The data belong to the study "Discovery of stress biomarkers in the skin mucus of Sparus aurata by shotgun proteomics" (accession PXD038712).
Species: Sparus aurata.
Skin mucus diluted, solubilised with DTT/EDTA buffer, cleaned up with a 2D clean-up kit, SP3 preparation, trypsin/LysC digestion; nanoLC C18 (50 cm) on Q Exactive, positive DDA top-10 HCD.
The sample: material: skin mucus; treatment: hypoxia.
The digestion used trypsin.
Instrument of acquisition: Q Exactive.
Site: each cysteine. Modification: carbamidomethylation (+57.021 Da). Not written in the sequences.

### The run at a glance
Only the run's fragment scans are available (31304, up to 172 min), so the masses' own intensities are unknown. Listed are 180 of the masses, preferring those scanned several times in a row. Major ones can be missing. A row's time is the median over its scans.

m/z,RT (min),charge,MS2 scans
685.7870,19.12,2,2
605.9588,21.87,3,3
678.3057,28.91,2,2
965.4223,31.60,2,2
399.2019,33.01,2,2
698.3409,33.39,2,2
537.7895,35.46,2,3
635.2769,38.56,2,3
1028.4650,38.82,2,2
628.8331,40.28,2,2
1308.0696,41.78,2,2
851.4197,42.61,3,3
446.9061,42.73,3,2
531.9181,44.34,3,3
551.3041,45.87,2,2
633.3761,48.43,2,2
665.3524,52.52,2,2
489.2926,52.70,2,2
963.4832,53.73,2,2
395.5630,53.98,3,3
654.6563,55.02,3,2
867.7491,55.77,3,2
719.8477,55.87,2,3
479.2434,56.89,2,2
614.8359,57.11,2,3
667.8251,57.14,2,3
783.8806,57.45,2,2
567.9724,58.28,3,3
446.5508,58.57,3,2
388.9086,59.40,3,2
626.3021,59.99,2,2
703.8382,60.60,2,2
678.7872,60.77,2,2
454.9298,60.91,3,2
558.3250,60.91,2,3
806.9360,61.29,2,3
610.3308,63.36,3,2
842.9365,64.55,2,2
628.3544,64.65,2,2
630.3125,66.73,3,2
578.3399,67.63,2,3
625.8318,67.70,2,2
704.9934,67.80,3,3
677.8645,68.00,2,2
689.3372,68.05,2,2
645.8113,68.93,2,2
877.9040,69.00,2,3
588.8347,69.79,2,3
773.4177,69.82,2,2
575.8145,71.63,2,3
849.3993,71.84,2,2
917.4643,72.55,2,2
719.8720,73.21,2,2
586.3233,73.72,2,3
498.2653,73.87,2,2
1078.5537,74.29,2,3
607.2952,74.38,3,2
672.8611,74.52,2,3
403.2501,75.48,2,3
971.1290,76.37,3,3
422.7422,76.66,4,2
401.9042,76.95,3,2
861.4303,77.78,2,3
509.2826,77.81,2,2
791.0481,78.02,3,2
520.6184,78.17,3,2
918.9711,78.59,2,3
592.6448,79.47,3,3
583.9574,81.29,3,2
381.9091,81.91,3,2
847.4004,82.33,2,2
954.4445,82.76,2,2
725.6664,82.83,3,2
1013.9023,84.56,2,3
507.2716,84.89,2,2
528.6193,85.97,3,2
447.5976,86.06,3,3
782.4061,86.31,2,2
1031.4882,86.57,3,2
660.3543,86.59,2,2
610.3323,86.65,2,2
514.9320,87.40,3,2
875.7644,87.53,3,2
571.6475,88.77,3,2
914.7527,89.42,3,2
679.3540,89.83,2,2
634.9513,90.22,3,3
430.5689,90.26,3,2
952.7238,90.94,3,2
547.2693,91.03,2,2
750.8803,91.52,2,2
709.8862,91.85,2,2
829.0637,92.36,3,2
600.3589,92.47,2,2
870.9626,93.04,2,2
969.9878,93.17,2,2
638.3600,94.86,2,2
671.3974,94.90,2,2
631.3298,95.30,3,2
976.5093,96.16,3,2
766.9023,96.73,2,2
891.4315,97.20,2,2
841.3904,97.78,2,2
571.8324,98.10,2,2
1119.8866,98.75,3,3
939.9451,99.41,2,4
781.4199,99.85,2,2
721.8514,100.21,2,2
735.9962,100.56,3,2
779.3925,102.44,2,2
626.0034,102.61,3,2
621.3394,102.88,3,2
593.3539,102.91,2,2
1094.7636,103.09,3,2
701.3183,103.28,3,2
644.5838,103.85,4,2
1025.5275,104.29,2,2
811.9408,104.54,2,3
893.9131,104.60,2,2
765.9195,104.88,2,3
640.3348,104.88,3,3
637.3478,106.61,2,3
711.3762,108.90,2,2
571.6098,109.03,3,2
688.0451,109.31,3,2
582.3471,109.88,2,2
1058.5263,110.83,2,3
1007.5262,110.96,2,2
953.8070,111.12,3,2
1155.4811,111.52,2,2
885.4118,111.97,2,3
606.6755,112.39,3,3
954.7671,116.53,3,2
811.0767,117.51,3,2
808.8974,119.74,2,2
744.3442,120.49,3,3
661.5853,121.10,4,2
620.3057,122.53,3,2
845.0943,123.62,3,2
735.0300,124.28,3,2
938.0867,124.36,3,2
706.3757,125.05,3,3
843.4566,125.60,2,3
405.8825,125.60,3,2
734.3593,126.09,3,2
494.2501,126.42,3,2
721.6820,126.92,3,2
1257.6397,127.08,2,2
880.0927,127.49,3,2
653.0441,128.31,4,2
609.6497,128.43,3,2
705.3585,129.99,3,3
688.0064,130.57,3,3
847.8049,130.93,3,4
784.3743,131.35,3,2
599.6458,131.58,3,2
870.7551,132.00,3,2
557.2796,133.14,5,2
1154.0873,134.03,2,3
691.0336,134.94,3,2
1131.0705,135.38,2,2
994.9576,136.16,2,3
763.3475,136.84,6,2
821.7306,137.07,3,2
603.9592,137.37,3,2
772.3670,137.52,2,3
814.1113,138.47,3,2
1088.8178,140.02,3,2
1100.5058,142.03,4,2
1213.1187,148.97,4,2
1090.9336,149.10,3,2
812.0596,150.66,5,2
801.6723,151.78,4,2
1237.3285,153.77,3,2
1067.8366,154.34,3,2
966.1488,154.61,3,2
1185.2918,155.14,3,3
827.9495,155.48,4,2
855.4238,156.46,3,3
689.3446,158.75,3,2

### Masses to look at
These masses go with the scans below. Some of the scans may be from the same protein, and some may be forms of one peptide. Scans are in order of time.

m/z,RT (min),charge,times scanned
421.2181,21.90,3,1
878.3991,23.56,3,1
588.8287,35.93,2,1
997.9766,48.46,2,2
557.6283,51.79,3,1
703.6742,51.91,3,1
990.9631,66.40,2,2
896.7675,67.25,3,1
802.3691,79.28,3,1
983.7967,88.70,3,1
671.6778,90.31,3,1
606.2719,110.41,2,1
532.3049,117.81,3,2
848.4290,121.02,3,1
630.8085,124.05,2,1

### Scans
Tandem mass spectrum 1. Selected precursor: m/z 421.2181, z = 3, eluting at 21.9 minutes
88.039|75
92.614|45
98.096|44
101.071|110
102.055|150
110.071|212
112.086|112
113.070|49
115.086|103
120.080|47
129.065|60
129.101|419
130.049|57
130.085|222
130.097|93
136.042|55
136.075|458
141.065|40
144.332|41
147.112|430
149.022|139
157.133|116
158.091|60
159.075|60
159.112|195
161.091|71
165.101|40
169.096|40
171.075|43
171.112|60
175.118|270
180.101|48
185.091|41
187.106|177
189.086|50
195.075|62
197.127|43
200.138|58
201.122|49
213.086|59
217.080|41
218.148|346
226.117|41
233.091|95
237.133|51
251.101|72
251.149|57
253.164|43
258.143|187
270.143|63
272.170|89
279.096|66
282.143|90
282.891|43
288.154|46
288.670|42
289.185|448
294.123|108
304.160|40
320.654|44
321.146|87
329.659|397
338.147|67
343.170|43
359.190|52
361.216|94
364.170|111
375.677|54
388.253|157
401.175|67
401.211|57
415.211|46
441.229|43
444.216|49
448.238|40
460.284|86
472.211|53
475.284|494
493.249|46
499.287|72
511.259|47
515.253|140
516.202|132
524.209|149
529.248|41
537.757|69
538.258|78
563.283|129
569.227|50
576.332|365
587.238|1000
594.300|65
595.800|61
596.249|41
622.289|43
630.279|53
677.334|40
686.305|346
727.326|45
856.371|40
Explained peaks: y1 +K at 147.112 | y2 +A at 218.148 | y3 +A at 289.185 | y4 +V at 388.253 | y5 +S at 475.284 | y6 +T at 576.332 | y6++ at 288.670 | y11++ at 595.800 | b3 +ADR at 343.170 | b4 +E at 472.211 | b5 +D at 587.238 | b5++ at 294.123 | b6 +V at 686.305 | y1-H2O at 129.101 | y1-NH3 at 130.085 | y2-H2O at 200.138 | y2-NH3 at 201.122 | b5-H2O at 569.227 | b8-H2O at 856.371 | a2 at 159.075 | a4 at 444.216 | precursor-H2O+++ at 415.211 | SVA internal at 258.143 | VTS-H2O internal at 270.143 | VTS internal at 288.154 | TSVA internal at 359.190 | DRE internal at 401.175 | DRED internal at 516.202 | immonium D at 88.039 | immonium E at 102.055 | immonium R-NH3 at 112.086
Leading candidate: ADREDVTSVAAK [99%]
Protein: Uncharacterized LOC115576412 (LOC115576412, A0A671WK44)

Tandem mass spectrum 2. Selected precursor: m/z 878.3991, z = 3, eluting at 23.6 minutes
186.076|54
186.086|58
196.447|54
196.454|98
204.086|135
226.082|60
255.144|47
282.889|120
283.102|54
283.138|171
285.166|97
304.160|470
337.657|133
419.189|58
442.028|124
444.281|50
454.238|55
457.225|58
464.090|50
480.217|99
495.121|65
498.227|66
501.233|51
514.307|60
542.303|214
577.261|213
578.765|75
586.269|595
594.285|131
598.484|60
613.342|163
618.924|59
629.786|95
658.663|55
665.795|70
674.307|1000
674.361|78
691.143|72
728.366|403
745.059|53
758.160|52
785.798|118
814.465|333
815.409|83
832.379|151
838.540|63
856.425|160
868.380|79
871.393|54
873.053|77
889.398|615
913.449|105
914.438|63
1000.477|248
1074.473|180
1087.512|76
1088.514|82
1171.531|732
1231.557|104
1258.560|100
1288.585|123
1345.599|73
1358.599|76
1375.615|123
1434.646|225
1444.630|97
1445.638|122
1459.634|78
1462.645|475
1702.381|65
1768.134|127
Explained peaks: y2 +ER at 304.160 | y3 +D at 419.189 | y5 +GT at 577.261 | y6 +P at 674.307 | y6++ at 337.657 | y8 +GT at 832.379 | y9 +G at 889.398 | y11 +GQ at 1074.473 | y12 +P at 1171.531 | y12++ at 586.269 | y13 +S at 1258.560 | y13++ at 629.786 | y14 +S at 1345.599 | y16 +GG at 1459.634 | b2 +RQ at 285.166 | b5 +TGV at 542.303 | b6 +A at 613.342 | b7 +D at 728.366 | b8 +Q at 856.425 | b9 +G at 913.449 | b9++ at 457.225 | b10 +S at 1000.477 | b11 +S at 1087.512 | b13 +SG at 1231.557 | b14 +G at 1288.585 | b15 +S at 1375.615 | b16 +S at 1462.645 | y9-H2O at 871.393 | b12-H2O++ at 578.765 | b15-NH3 at 1358.599 | b16-H2O at 1444.630 | a5 at 514.307 | a16 at 1434.646 | QG internal at 186.086 | PGQ internal at 283.138 | PGQGGT internal at 498.227 | b11 isotope at 1088.514 | b16-H2O isotope at 1445.638
Leading candidate: RQTGVADQGSSSGGSSPGQGGTPGTDER [99%]
Protein: La ribonucleoprotein 1, translational regulator (LARP1, A0A671Y6Q2)

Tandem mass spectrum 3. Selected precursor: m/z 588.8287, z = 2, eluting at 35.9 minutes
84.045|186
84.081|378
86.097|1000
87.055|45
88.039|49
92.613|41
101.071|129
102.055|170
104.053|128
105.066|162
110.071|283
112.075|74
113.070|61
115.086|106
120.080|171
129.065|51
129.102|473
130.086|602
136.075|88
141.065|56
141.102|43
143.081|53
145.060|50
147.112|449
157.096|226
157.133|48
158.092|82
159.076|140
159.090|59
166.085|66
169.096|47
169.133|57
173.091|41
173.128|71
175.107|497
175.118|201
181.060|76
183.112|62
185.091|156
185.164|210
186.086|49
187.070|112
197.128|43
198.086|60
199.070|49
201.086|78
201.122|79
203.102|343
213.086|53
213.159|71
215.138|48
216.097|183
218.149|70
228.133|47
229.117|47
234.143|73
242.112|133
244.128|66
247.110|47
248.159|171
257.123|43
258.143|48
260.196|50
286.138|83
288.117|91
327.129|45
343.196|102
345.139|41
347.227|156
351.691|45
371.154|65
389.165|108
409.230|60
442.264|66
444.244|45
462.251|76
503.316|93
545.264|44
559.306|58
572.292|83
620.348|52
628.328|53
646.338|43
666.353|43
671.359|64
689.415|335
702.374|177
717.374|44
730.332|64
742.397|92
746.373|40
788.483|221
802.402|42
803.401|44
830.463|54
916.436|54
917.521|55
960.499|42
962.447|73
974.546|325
Explained peaks: y1 +K at 147.112 | y2 +T at 248.159 | y3 +V at 347.227 | y5 +GV at 503.316 | y7 +VS at 689.415 | y8 +V at 788.483 | y9 +E at 917.521 | y10 +G at 974.546 | b2 +TT at 203.102 | b4 +GE at 389.165 | y1-H2O at 129.102 | y1-NH3 at 130.086 | b2-H2O at 185.091 | b3-H2O at 242.112 | b4-H2O at 371.154 | a2 at 175.107 | VSG internal at 244.128 | GEV internal at 286.138 | TGE internal at 288.117 | VVSG internal at 343.196 | immonium E-H2O at 84.045 | immonium K-NH3 at 84.081 | immonium E at 102.055
Leading candidate: TTGEVVSGVVTK [99%]
Protein: Cytoskeleton associated protein 5 (CKAP5, A0A671X8D2)
Probable co-eluting peptide: GSGSFAVYPHR (2+), giving b2 at 145.060 | y1 at 175.118 | y3 at 409.230 | y4 at 572.292 | y5 at 671.359 | y6 at 742.397

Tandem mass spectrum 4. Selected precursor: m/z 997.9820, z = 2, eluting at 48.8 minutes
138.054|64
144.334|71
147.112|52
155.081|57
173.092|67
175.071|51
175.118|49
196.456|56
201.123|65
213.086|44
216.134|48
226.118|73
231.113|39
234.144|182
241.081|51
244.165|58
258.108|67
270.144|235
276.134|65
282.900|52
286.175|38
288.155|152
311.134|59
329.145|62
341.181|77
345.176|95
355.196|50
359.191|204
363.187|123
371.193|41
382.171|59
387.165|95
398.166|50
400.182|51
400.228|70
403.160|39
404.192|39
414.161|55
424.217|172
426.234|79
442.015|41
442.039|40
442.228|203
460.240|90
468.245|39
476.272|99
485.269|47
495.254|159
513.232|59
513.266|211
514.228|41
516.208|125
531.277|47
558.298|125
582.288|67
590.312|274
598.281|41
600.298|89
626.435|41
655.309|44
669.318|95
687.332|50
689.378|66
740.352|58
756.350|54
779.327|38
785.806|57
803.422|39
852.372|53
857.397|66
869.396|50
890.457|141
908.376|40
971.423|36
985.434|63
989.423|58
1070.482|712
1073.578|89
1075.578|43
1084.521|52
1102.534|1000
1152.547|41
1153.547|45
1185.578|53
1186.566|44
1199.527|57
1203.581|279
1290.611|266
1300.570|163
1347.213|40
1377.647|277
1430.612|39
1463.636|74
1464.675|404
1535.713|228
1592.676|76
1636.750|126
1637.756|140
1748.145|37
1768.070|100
Explained peaks: y1 +K at 147.112 | y2 +S at 234.144 | y3 +E at 363.187 | y4 +L at 476.272 | y5 +N at 590.312 | y6 +V at 689.378 | y7 +N at 803.422 | y8 +S at 890.457 | y10 +PD at 1102.534 | y11 +T at 1203.581 | y12 +S at 1290.611 | y13 +S at 1377.647 | y14 +S at 1464.675 | y15 +A at 1535.713 | y16 +T at 1636.750 | b2 +SS at 175.071 | b3 +I at 288.155 | b4 +A at 359.191 | b5 +T at 460.240 | b6 +A at 531.277 | y2-H2O at 216.134 | y3-H2O at 345.176 | y10-H2O at 1084.521 | y11-H2O at 1185.578 | b3-H2O at 270.144 | b4-H2O at 341.181 | b5-H2O at 442.228 | b6-H2O at 513.266 | b7-H2O at 600.298 | b8-H2O at 687.332 | AT-H2O internal at 155.081 | AT internal at 173.092 | SI internal at 201.123 | PD internal at 213.086 | IAT internal at 286.175 | PDSN internal at 414.161 | PDSNV internal at 513.232 | y16 isotope at 1637.756
Leading candidate: SSIATASSSTPDSNVNLESK [99%]
Protein: Uncharacterized LOC115576412 (LOC115576412, A0A671WK44)

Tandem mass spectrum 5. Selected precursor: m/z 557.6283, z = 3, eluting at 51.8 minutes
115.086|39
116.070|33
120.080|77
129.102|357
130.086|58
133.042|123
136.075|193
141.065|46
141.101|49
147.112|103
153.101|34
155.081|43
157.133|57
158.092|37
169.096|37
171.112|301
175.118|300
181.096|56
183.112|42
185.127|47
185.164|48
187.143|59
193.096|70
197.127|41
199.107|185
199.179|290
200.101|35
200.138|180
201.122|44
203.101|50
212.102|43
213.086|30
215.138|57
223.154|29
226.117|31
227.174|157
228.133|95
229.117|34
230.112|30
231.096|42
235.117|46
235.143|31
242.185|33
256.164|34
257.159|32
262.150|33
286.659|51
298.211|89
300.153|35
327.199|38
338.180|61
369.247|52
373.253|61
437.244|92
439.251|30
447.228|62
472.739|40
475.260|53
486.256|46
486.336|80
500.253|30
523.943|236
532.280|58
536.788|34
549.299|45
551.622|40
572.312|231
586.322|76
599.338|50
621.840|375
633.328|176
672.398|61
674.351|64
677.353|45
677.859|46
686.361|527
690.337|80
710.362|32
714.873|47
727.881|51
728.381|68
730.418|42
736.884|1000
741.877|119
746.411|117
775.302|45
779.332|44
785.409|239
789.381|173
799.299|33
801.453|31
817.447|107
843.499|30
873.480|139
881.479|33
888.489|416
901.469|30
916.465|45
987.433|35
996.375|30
Explained peaks: y1 +R at 175.118 | y3 +VV at 373.253 | y4 +I at 486.336 | y6 +GE at 672.398 | y8 +DE at 916.465 | y9++ +R at 536.788 | y10++ +V at 586.322 | y11++ +A at 621.840 | y12++ +E at 686.361 | y13++ +T at 736.884 | y14++ +P at 785.409 | y14+++ at 523.943 | b2 +TP at 199.107 | b3 +T at 300.153 | y1-NH3 at 158.092 | y2-NH3 at 257.159 | y12-H2O++ at 677.353 | y13-H2O++ at 727.881 | b2-H2O at 181.096 | b13-H2O++ at 690.337 | a2 at 171.112 | precursor-H2O+++ at 551.622 | y12-H2O++ isotope at 677.859 | y13-H2O++ isotope at 728.381
Leading candidate: TPTEAVRDEGEIVVR [99%]
Protein: Uncharacterized LOC115576412 (LOC115576412, A0A671WK44)
Probable co-eluting peptide: NLVDNISGQR (2+), giving b2 at 228.133 | b3 at 327.199 | y4 at 447.228 | y6 at 674.351 | y7 at 789.381

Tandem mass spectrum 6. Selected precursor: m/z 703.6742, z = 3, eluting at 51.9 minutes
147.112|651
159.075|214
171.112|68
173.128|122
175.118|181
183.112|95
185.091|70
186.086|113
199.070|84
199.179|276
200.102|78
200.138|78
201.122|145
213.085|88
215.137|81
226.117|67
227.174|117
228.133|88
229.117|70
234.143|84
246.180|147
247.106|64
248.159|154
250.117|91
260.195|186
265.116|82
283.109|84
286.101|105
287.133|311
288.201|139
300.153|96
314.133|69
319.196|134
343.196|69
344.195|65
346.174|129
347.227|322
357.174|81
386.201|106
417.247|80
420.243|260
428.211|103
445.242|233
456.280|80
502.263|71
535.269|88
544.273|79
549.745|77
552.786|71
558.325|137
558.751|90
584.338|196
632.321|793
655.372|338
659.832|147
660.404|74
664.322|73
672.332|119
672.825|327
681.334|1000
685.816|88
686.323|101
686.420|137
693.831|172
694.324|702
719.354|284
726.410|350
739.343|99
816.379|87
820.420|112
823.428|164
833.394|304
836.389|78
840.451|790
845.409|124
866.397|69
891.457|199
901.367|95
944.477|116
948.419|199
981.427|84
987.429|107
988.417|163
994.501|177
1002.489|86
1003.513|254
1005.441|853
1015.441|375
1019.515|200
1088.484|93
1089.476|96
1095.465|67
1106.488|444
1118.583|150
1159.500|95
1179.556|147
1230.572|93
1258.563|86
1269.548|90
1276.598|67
Explained peaks: y1 +K at 147.112 | y2 +T at 248.159 | y3 +A at 319.196 | y4 +T at 420.243 | y5 +D at 535.269 | y6 +P at 632.321 | y7 +S at 719.354 | y8 +N at 833.394 | y9 +D at 948.419 | y10 +G at 1005.441 | y11 +T at 1106.488 | y12 +Y at 1269.548 | b3 +KVD at 343.196 | b4 +L at 456.280 | b6 +GA at 584.338 | b7 +A at 655.372 | b8 +A at 726.410 | b9 +N at 840.451 | b10 +Y at 1003.513 | b10++ at 502.263 | b11++ +T at 552.786 | b13 +GD at 1276.598 | b15++ +NS at 739.343 | y10-H2O at 987.429 | y10-NH3 at 988.417 | y11-H2O at 1088.484 | b9-NH3 at 823.428 | b11-NH3++ at 544.273 | TG internal at 159.075 | LG internal at 171.112 | SP internal at 185.091 | AN internal at 186.086 | GAA internal at 200.102 | DL-CO internal at 201.122 | PD internal at 213.085 | DL internal at 229.117 | YT-H2O internal at 247.106 | YT internal at 265.116 | PDT internal at 314.133 | DLGA internal at 357.174
Leading candidate: KVDLGAAANYTGDNSPDTATK [99%]
Protein: Clathrin interactor 1a (clint1a, A0A671Z374)

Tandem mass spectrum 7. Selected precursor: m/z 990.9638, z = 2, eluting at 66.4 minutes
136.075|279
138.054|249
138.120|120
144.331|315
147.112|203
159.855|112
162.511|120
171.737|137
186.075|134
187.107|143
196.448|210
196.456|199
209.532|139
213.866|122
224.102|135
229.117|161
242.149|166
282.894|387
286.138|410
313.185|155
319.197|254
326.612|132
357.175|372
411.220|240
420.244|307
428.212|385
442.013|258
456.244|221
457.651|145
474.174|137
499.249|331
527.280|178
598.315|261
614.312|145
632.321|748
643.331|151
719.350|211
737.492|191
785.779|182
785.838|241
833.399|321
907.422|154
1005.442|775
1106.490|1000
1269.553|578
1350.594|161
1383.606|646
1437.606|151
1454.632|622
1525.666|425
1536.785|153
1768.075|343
Relative to scan 6, the neutral mass is about 128.09 Da lighter. Recurring here: scan 6's y3, y4, y6, y7, y8, y10, y11 and y12. Moved by the same mass: that scan's b6 to 456.244 (b5 here), b7 to 527.280 (b6 here), b8 to 598.315 (b7 here).
Explained peaks: y1 +K at 147.112 | y3 +AT at 319.197 | y4 +T at 420.244 | y6 +PD at 632.321 | y7 +S at 719.350 | y8 +N at 833.399 | y10 +GD at 1005.442 | y11 +T at 1106.490 | y12 +Y at 1269.553 | y13 +N at 1383.606 | y14 +A at 1454.632 | y15 +A at 1525.666 | b5 at 456.244 | b6 +A at 527.280 | b7 +A at 598.315 | y6-H2O at 614.312 | y14-NH3 at 1437.606 | a2 at 187.107 | DL internal at 229.117 | LGA internal at 242.149 | DLG internal at 286.138 | LGAA internal at 313.185 | DLGA internal at 357.175 | immonium Y at 136.075
Leading candidate: VDLGAAANYTGDNSPDTATK [99%]
Protein: Clathrin interactor 1a (clint1a, A0A671Z374)

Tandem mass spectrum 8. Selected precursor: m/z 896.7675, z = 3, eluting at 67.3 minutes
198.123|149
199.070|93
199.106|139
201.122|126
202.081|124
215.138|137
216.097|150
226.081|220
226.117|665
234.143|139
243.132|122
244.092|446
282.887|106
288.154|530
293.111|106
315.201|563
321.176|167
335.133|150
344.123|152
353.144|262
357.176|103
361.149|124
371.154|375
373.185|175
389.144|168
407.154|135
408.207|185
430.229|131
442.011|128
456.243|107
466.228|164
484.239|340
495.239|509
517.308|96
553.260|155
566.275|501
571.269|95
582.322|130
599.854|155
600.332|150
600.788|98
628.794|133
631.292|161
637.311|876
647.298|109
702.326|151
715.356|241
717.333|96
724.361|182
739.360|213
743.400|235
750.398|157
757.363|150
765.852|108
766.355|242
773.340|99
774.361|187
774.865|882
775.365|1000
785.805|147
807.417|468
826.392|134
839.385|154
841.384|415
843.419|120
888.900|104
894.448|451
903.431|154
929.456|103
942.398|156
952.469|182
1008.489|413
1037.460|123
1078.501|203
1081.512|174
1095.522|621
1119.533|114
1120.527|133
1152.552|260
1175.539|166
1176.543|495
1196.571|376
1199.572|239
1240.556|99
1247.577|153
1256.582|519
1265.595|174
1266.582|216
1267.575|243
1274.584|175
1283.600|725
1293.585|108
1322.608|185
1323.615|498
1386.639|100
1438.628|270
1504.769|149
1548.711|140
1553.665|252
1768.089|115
Explained peaks: y2 +SK at 234.143 | y3 +S at 321.176 | y4 +S at 408.207 | y5 +S at 495.239 | y6 +A at 566.275 | y7 +A at 637.311 | y8 +I at 750.398 | y9 +G at 807.417 | y10 +S at 894.448 | y11 +N at 1008.489 | y12 +S at 1095.522 | y13 +T at 1196.571 | y14 +S at 1283.600 | y12-NH3 at 1078.501 | y14-H2O at 1265.595 | y14-NH3 at 1266.582 | b4-H2O at 371.154 | b5-H2O at 484.239 | b6-H2O at 571.269 | b8-H2O at 757.363 | b10-H2O at 929.456 | b14-H2O at 1274.584 | ISS internal at 288.154 | y14-NH3 isotope at 1267.575
Leading candidate: EGTTISSVATNSGSISTSNSGIAASSSSK [90%]
Protein: Uncharacterized LOC115576412 (LOC115576412, A0A671WK44)

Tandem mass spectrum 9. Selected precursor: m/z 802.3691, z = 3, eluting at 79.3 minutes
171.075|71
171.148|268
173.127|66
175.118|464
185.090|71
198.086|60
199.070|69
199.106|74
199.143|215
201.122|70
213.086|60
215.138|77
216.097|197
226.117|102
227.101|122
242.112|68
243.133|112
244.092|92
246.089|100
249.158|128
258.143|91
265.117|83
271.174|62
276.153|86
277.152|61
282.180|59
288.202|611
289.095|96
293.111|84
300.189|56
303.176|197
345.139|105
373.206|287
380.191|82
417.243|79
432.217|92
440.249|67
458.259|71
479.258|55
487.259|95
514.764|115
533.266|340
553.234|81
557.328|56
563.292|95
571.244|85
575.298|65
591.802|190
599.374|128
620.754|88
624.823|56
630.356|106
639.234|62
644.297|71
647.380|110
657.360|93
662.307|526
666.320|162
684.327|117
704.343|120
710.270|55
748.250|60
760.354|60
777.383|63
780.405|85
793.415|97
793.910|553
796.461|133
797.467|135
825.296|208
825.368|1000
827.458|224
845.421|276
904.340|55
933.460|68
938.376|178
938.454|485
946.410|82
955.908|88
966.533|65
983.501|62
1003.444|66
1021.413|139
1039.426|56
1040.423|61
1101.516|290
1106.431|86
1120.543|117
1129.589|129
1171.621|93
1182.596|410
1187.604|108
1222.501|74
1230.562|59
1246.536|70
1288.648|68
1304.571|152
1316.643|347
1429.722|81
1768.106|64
Explained peaks: y1 +R at 175.118 | y2 +Q at 303.176 | y3 +E at 432.217 | y4 +T at 533.266 | y5 +E at 662.307 | y6 +Y at 825.368 | y7 +L at 938.454 | y8 +Y at 1101.516 | y9 +E at 1230.562 | b2 +VV at 199.143 | b3 +T at 300.189 | b5 +TG at 458.259 | b6 +V at 557.328 | b8 +CQ at 845.421 | b12 at 1304.571 | y5-H2O at 644.297 | b3-H2O at 282.180 | b5-H2O at 440.249 | a2 at 171.148 | TGV internal at 258.143 | QTD internal at 345.139
Leading candidate: VVTTGVCQTDNEYLYETEQR [99%]
Protein: Alcohol dehydrogenase 5-like (LOC115569221, A0A671YBA6)

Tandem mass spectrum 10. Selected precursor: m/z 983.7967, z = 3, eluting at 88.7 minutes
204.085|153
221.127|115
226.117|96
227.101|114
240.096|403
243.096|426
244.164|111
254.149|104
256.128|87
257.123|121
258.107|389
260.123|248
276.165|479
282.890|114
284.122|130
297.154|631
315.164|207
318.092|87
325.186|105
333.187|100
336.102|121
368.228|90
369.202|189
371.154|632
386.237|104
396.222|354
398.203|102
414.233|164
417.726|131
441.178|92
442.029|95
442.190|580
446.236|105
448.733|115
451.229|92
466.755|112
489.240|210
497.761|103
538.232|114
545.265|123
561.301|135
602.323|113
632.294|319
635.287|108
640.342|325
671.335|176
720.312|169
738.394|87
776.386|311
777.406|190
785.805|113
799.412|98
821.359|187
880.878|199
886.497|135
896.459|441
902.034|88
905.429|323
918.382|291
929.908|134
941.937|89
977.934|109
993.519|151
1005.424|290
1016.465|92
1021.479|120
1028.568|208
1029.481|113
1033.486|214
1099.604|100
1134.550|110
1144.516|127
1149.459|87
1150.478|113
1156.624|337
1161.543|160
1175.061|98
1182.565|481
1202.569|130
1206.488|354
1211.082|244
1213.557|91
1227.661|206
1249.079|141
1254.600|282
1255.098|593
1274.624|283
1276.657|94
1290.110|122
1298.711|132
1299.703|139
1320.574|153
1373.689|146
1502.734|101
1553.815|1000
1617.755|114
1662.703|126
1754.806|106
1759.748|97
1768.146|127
Explained peaks: y4 at 489.240 | y5 +L at 602.323 | y7 +SS at 776.386 | y8 +E at 905.429 | y9 +Q at 1033.486 | y10 +Q at 1161.543 | y11 +L at 1274.624 | y12 +V at 1373.689 | y13 +E at 1502.734 | y14 +D at 1617.755 | y15 +H at 1754.806 | y16++ +Q at 941.937 | y21++ at 1182.565 | y22++ +G at 1211.082 | y23++ +S at 1254.600 | y24++ +A at 1290.110 | b2 +(ac)-AE at 243.096 | b3 +Q at 371.154 | b4 +A at 442.190 | y6-H2O at 671.335 | y9-NH3 at 1016.465 | y10-NH3 at 1144.516 | y22-NH3++ at 1202.569 | y23++ isotope at 1255.098
Leading candidate: (ac)-AEQASGPPLSSQHDEVLQQESSLGQER [99%]
Protein: Rab GTPase-binding effector protein 1 (RABEP1, A0A671VKN7)

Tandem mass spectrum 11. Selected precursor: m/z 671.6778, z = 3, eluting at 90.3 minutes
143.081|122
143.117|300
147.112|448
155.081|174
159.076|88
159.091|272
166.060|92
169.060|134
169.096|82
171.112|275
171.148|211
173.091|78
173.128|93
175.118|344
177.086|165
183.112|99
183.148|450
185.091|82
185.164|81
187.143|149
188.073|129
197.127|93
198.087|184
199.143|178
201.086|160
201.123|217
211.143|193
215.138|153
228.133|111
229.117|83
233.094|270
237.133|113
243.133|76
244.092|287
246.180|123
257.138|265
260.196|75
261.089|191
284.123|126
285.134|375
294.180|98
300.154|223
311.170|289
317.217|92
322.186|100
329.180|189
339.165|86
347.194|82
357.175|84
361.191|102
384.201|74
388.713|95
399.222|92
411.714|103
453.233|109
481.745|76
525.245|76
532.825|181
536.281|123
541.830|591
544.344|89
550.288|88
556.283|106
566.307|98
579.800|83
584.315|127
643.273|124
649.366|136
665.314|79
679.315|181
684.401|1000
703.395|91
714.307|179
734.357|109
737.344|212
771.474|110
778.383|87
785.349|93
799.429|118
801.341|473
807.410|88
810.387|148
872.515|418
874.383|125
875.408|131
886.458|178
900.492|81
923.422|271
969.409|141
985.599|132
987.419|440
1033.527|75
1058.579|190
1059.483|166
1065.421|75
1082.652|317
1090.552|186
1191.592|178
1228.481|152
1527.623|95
Explained peaks: y1 +R at 175.118 | y5++ at 294.180 | y6 +P at 684.401 | y7 +D at 799.429 | y8 +S at 886.458 | y9 +F at 1033.527 | y10 +G at 1090.552 | y11 +T at 1191.592 | b2 +HF at 285.134 | b3 +V at 384.201 | b5 +IS at 584.315 | b6++ +H at 361.191 | b7++ +T at 411.714 | b12++ at 665.314 | b5-H2O at 566.307 | b8-H2O++ at 453.233 | b9-H2O++ at 481.745 | a2 at 257.138 | DPA internal at 284.123
Leading candidate: HFVISHTTGFSDPAIVER [99%]
Protein: Protein farnesyltransferase/geranylgeranyltransferase type-1 subunit alpha (FNTA, A0A671YB80)
Probable co-eluting peptide: MEPLTNLQVAVK (2+), giving y1 at 147.112 | y2 at 246.180 | b2 at 261.089 | y3 at 317.217 | y5 at 544.344 | y7 at 771.474 | y8 at 872.515 | y9 at 985.599 | y10 at 1082.652

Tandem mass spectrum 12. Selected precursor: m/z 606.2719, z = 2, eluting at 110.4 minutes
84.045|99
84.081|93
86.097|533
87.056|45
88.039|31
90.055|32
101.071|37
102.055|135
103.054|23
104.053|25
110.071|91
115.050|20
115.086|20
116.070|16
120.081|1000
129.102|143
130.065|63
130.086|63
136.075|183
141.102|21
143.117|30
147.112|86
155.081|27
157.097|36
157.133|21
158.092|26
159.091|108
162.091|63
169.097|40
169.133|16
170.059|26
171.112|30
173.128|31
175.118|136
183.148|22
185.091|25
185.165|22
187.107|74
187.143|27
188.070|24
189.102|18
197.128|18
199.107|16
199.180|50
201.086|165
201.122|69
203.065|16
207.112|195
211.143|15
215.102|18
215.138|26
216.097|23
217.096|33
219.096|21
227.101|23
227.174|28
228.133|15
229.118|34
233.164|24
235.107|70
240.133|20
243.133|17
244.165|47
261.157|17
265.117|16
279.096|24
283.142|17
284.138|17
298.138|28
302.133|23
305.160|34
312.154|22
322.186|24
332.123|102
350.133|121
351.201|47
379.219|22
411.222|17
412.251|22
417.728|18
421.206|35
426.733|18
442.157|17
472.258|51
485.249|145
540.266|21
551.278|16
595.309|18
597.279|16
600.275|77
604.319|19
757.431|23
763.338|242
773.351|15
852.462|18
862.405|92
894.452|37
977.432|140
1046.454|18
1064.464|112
Explained peaks: y1 +R at 175.118 | y2 +F at 322.186 | y3 +Y at 485.249 | y4 +D at 600.275 | y5 +Y at 763.338 | y6 +V at 862.405 | y7 +D at 977.432 | y8 +S at 1064.464 | b2 +FS at 235.107 | b3 +D at 350.133 | y1-NH3 at 158.092 | y2-NH3 at 305.160 | y8-H2O at 1046.454 | b2-H2O at 217.096 | b3-H2O at 332.123 | a2 at 207.112 | DV-CO internal at 187.107 | SD internal at 203.065 | DV internal at 215.102 | YD internal at 279.096 | SDV internal at 302.133 | YDY internal at 442.157 | immonium D at 88.039 | immonium F at 120.081 | immonium Y at 136.075
Leading candidate: FSDVYDYFR [99%]
Protein: Protein farnesyltransferase/geranylgeranyltransferase type-1 subunit alpha (FNTA, A0A671YB80)

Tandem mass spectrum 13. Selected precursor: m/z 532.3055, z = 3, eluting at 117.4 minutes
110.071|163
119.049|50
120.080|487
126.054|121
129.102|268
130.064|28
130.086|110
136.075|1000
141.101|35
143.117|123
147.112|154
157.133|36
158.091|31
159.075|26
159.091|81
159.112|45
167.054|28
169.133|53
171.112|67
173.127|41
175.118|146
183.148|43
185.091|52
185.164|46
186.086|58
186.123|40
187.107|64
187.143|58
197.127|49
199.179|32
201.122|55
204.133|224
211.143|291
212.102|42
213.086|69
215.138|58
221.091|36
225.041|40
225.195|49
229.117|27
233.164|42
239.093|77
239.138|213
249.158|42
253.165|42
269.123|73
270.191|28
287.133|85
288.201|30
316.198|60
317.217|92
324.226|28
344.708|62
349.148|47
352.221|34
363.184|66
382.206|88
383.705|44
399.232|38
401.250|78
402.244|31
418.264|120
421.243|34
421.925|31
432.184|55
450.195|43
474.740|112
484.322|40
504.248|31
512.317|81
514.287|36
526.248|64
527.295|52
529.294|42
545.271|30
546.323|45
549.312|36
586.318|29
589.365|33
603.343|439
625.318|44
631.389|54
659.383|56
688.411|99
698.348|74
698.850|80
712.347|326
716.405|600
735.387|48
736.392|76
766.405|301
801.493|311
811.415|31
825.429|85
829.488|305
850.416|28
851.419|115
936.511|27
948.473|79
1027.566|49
Explained peaks: y1 +K at 147.112 | y2 +G at 204.133 | y3 +I at 317.217 | y3++ at 159.112 | y4 +T at 418.264 | y5 +Q at 546.323 | y6 +G at 603.343 | y7 +Y at 766.405 | y7++ at 383.705 | y9 +GL at 936.511 | b2 +LR at 270.191 | b3 +E at 399.232 | b4 +L at 512.317 | b5 +F at 659.383 | b6 +G at 716.405 | b7 +L at 829.488 | y1-H2O at 129.102 | y1-NH3 at 130.086 | y2-H2O at 186.123 | y2-NH3 at 187.107 | y4-NH3++ at 201.122 | y5-NH3 at 529.294 | y6-NH3 at 586.318 | b2-NH3 at 253.165 | b3-NH3 at 382.206 | a4 at 484.322 | a5 at 631.389 | a6 at 688.411 | a7 at 801.493 | GL-CO internal at 143.117 | GQ-CO internal at 158.091 | GL internal at 171.112 | GQ internal at 186.086 | TI-CO internal at 187.143 | TI-H2O internal at 197.127 | TI internal at 215.138 | YG internal at 221.091 | GQT-H2O internal at 269.123 | GQT internal at 287.133 | YGQ internal at 349.148 | YGQT internal at 450.195 | immonium F at 120.080 | immonium Y at 136.075
Leading candidate: LRELFGLYGQTIGK [99%]
Protein: small monomeric GTPase (sar1b, A0A671XXS5)
Probable co-eluting peptide: IPDWFLNR (2+), giving y1 at 175.118 | b2 at 211.143 | y3 at 402.244 | y4 at 549.312 | y5 at 735.387 | y6 at 850.416

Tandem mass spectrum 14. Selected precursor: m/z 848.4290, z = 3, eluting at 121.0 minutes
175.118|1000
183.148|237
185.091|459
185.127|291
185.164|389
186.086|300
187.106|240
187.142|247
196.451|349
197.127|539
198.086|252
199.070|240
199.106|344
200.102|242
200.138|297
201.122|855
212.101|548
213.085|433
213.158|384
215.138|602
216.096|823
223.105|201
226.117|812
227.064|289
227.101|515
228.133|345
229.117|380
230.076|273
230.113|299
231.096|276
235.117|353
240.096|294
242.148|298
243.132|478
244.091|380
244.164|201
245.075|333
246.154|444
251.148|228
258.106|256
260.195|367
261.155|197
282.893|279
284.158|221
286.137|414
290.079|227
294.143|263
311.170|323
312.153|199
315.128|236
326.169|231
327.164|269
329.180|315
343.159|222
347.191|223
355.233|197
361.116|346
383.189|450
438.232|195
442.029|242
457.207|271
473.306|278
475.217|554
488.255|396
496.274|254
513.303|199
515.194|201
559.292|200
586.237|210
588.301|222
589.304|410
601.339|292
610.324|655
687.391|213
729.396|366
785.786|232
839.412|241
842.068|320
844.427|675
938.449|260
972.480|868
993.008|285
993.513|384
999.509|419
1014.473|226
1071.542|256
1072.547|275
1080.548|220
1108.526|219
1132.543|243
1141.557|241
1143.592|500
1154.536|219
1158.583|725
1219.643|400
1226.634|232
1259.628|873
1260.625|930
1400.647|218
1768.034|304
Explained peaks: y1 +R at 175.118 | y2 +A at 246.154 | y4 +NQ at 488.255 | y5 +L at 601.339 | y6 +Q at 729.396 | y7 +D at 844.427 | y8 +Q at 972.480 | y9 +V at 1071.542 | y10 +S at 1158.583 | y11 +T at 1259.628 | b2 +QT at 230.113 | b3 +V at 329.180 | b5 +AL at 513.303 | y10-NH3 at 1141.557 | b2-H2O at 212.101 | b2-NH3 at 213.085 | b3-H2O at 311.170 | b3-NH3 at 312.153 | b4-NH3 at 383.189 | b5-NH3 at 496.274 | b9-H2O at 938.449 | b11-NH3 at 1154.536 | DAQ internal at 315.128 | VQD internal at 343.159 | y9 isotope at 1072.547 | y11 isotope at 1260.625
Leading candidate: QTVALEDAQSQLTSVQDQLNQAR [99%]
Protein: Rab GTPase-binding effector protein 1 (RABEP1, A0A671VKN7)

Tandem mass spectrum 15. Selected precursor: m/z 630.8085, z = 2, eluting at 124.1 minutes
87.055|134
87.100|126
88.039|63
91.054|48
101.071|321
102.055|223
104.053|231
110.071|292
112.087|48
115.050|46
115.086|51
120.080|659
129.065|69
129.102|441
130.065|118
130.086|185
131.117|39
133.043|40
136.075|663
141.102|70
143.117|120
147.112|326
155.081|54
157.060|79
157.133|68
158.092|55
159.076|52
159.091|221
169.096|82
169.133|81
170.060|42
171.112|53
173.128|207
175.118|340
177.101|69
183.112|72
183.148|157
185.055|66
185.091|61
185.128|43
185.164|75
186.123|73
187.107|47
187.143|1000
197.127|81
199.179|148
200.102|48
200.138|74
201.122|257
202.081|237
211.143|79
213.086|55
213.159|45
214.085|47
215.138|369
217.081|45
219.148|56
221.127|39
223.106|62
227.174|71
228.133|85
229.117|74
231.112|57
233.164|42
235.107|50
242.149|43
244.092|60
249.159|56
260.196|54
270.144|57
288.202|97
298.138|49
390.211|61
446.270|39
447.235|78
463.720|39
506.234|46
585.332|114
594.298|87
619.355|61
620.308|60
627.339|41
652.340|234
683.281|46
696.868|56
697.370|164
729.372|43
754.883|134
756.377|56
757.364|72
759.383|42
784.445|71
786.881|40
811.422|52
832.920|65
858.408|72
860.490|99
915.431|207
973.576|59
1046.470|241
Explained peaks: y1 +K at 147.112 | y3 +GW at 390.211 | y4 +G at 447.235 | y5 +F at 594.298 | y6 +Y at 757.364 | y7 +T at 858.408 | y8 +G at 915.431 | y9 +M at 1046.470 | b2 +TL at 215.138 | y1-H2O at 129.102 | y1-NH3 at 130.086 | b2-H2O at 197.127 | a2 at 187.143 | immonium M at 104.053 | immonium F at 120.080 | immonium Y at 136.075 | immonium W at 159.091
Leading candidate: TLMGTYFGGWK [99%]
Protein: Alcohol dehydrogenase 5-like (LOC115569221, A0A671YBA6)

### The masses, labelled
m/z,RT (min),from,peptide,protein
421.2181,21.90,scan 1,ADREDVTSVAAK,Uncharacterized LOC115576412 (A0A671WK44)
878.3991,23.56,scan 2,RQTGVADQGSSSGGSSPGQGGTPGTDER,LARP1
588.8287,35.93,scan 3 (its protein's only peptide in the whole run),TTGEVVSGVVTK,CKAP5 (rests on one peptide)
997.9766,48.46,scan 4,SSIATASSSTPDSNVNLESK,Uncharacterized LOC115576412 (A0A671WK44)
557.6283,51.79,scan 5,TPTEAVRDEGEIVVR,Uncharacterized LOC115576412 (A0A671WK44)
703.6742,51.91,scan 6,KVDLGAAANYTGDNSPDTATK,clint1a
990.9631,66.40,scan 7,VDLGAAANYTGDNSPDTATK,clint1a
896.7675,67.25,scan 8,EGTTISSVATNSGSISTSNSGIAASSSSK,Uncharacterized LOC115576412 (A0A671WK44)
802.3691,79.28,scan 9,VVTTGVCQTDNEYLYETEQR,Alcohol dehydrogenase 5-like (A0A671YBA6)
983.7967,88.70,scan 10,(ac)-AEQASGPPLSSQHDEVLQQESSLGQER,RABEP1
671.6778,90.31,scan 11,HFVISHTTGFSDPAIVER,FNTA
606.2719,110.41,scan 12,FSDVYDYFR,FNTA
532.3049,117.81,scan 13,LRELFGLYGQTIGK,sar1b
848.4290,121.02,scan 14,QTVALEDAQSQLTSVQDQLNQAR,RABEP1
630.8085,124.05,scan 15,TLMGTYFGGWK,Alcohol dehydrogenase 5-like (A0A671YBA6)

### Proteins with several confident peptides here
- Scans 1, 4, 5 and 8: 4 peptides of Uncharacterized LOC115576412 (LOC115576412, A0A671WK44). These scans cover residues 636-650, 1049-1068, 1559-1587 and 1800-1811 of its 2113 residues.
- Scans 6 and 7: 2 peptides of Clathrin interactor 1a (clint1a, A0A671Z374). These scans cover residues 285-305 of its 618 residues.
- Scans 9 and 15: 2 peptides of Alcohol dehydrogenase 5-like (LOC115569221, A0A671YBA6). These scans cover residues 41-60 and 317-327 of its 384 residues.
- Scans 10 and 14: 2 peptides of Rab GTPase-binding effector protein 1 (RABEP1, A0A671VKN7). These scans cover residues 2-28 and 63-85 of its 856 residues.
- Scans 11 and 12: 2 peptides of Protein farnesyltransferase/geranylgeranyltransferase type-1 subunit alpha (FNTA, A0A671YB80). These scans cover residues 72-80 and 217-234 of its 373 residues.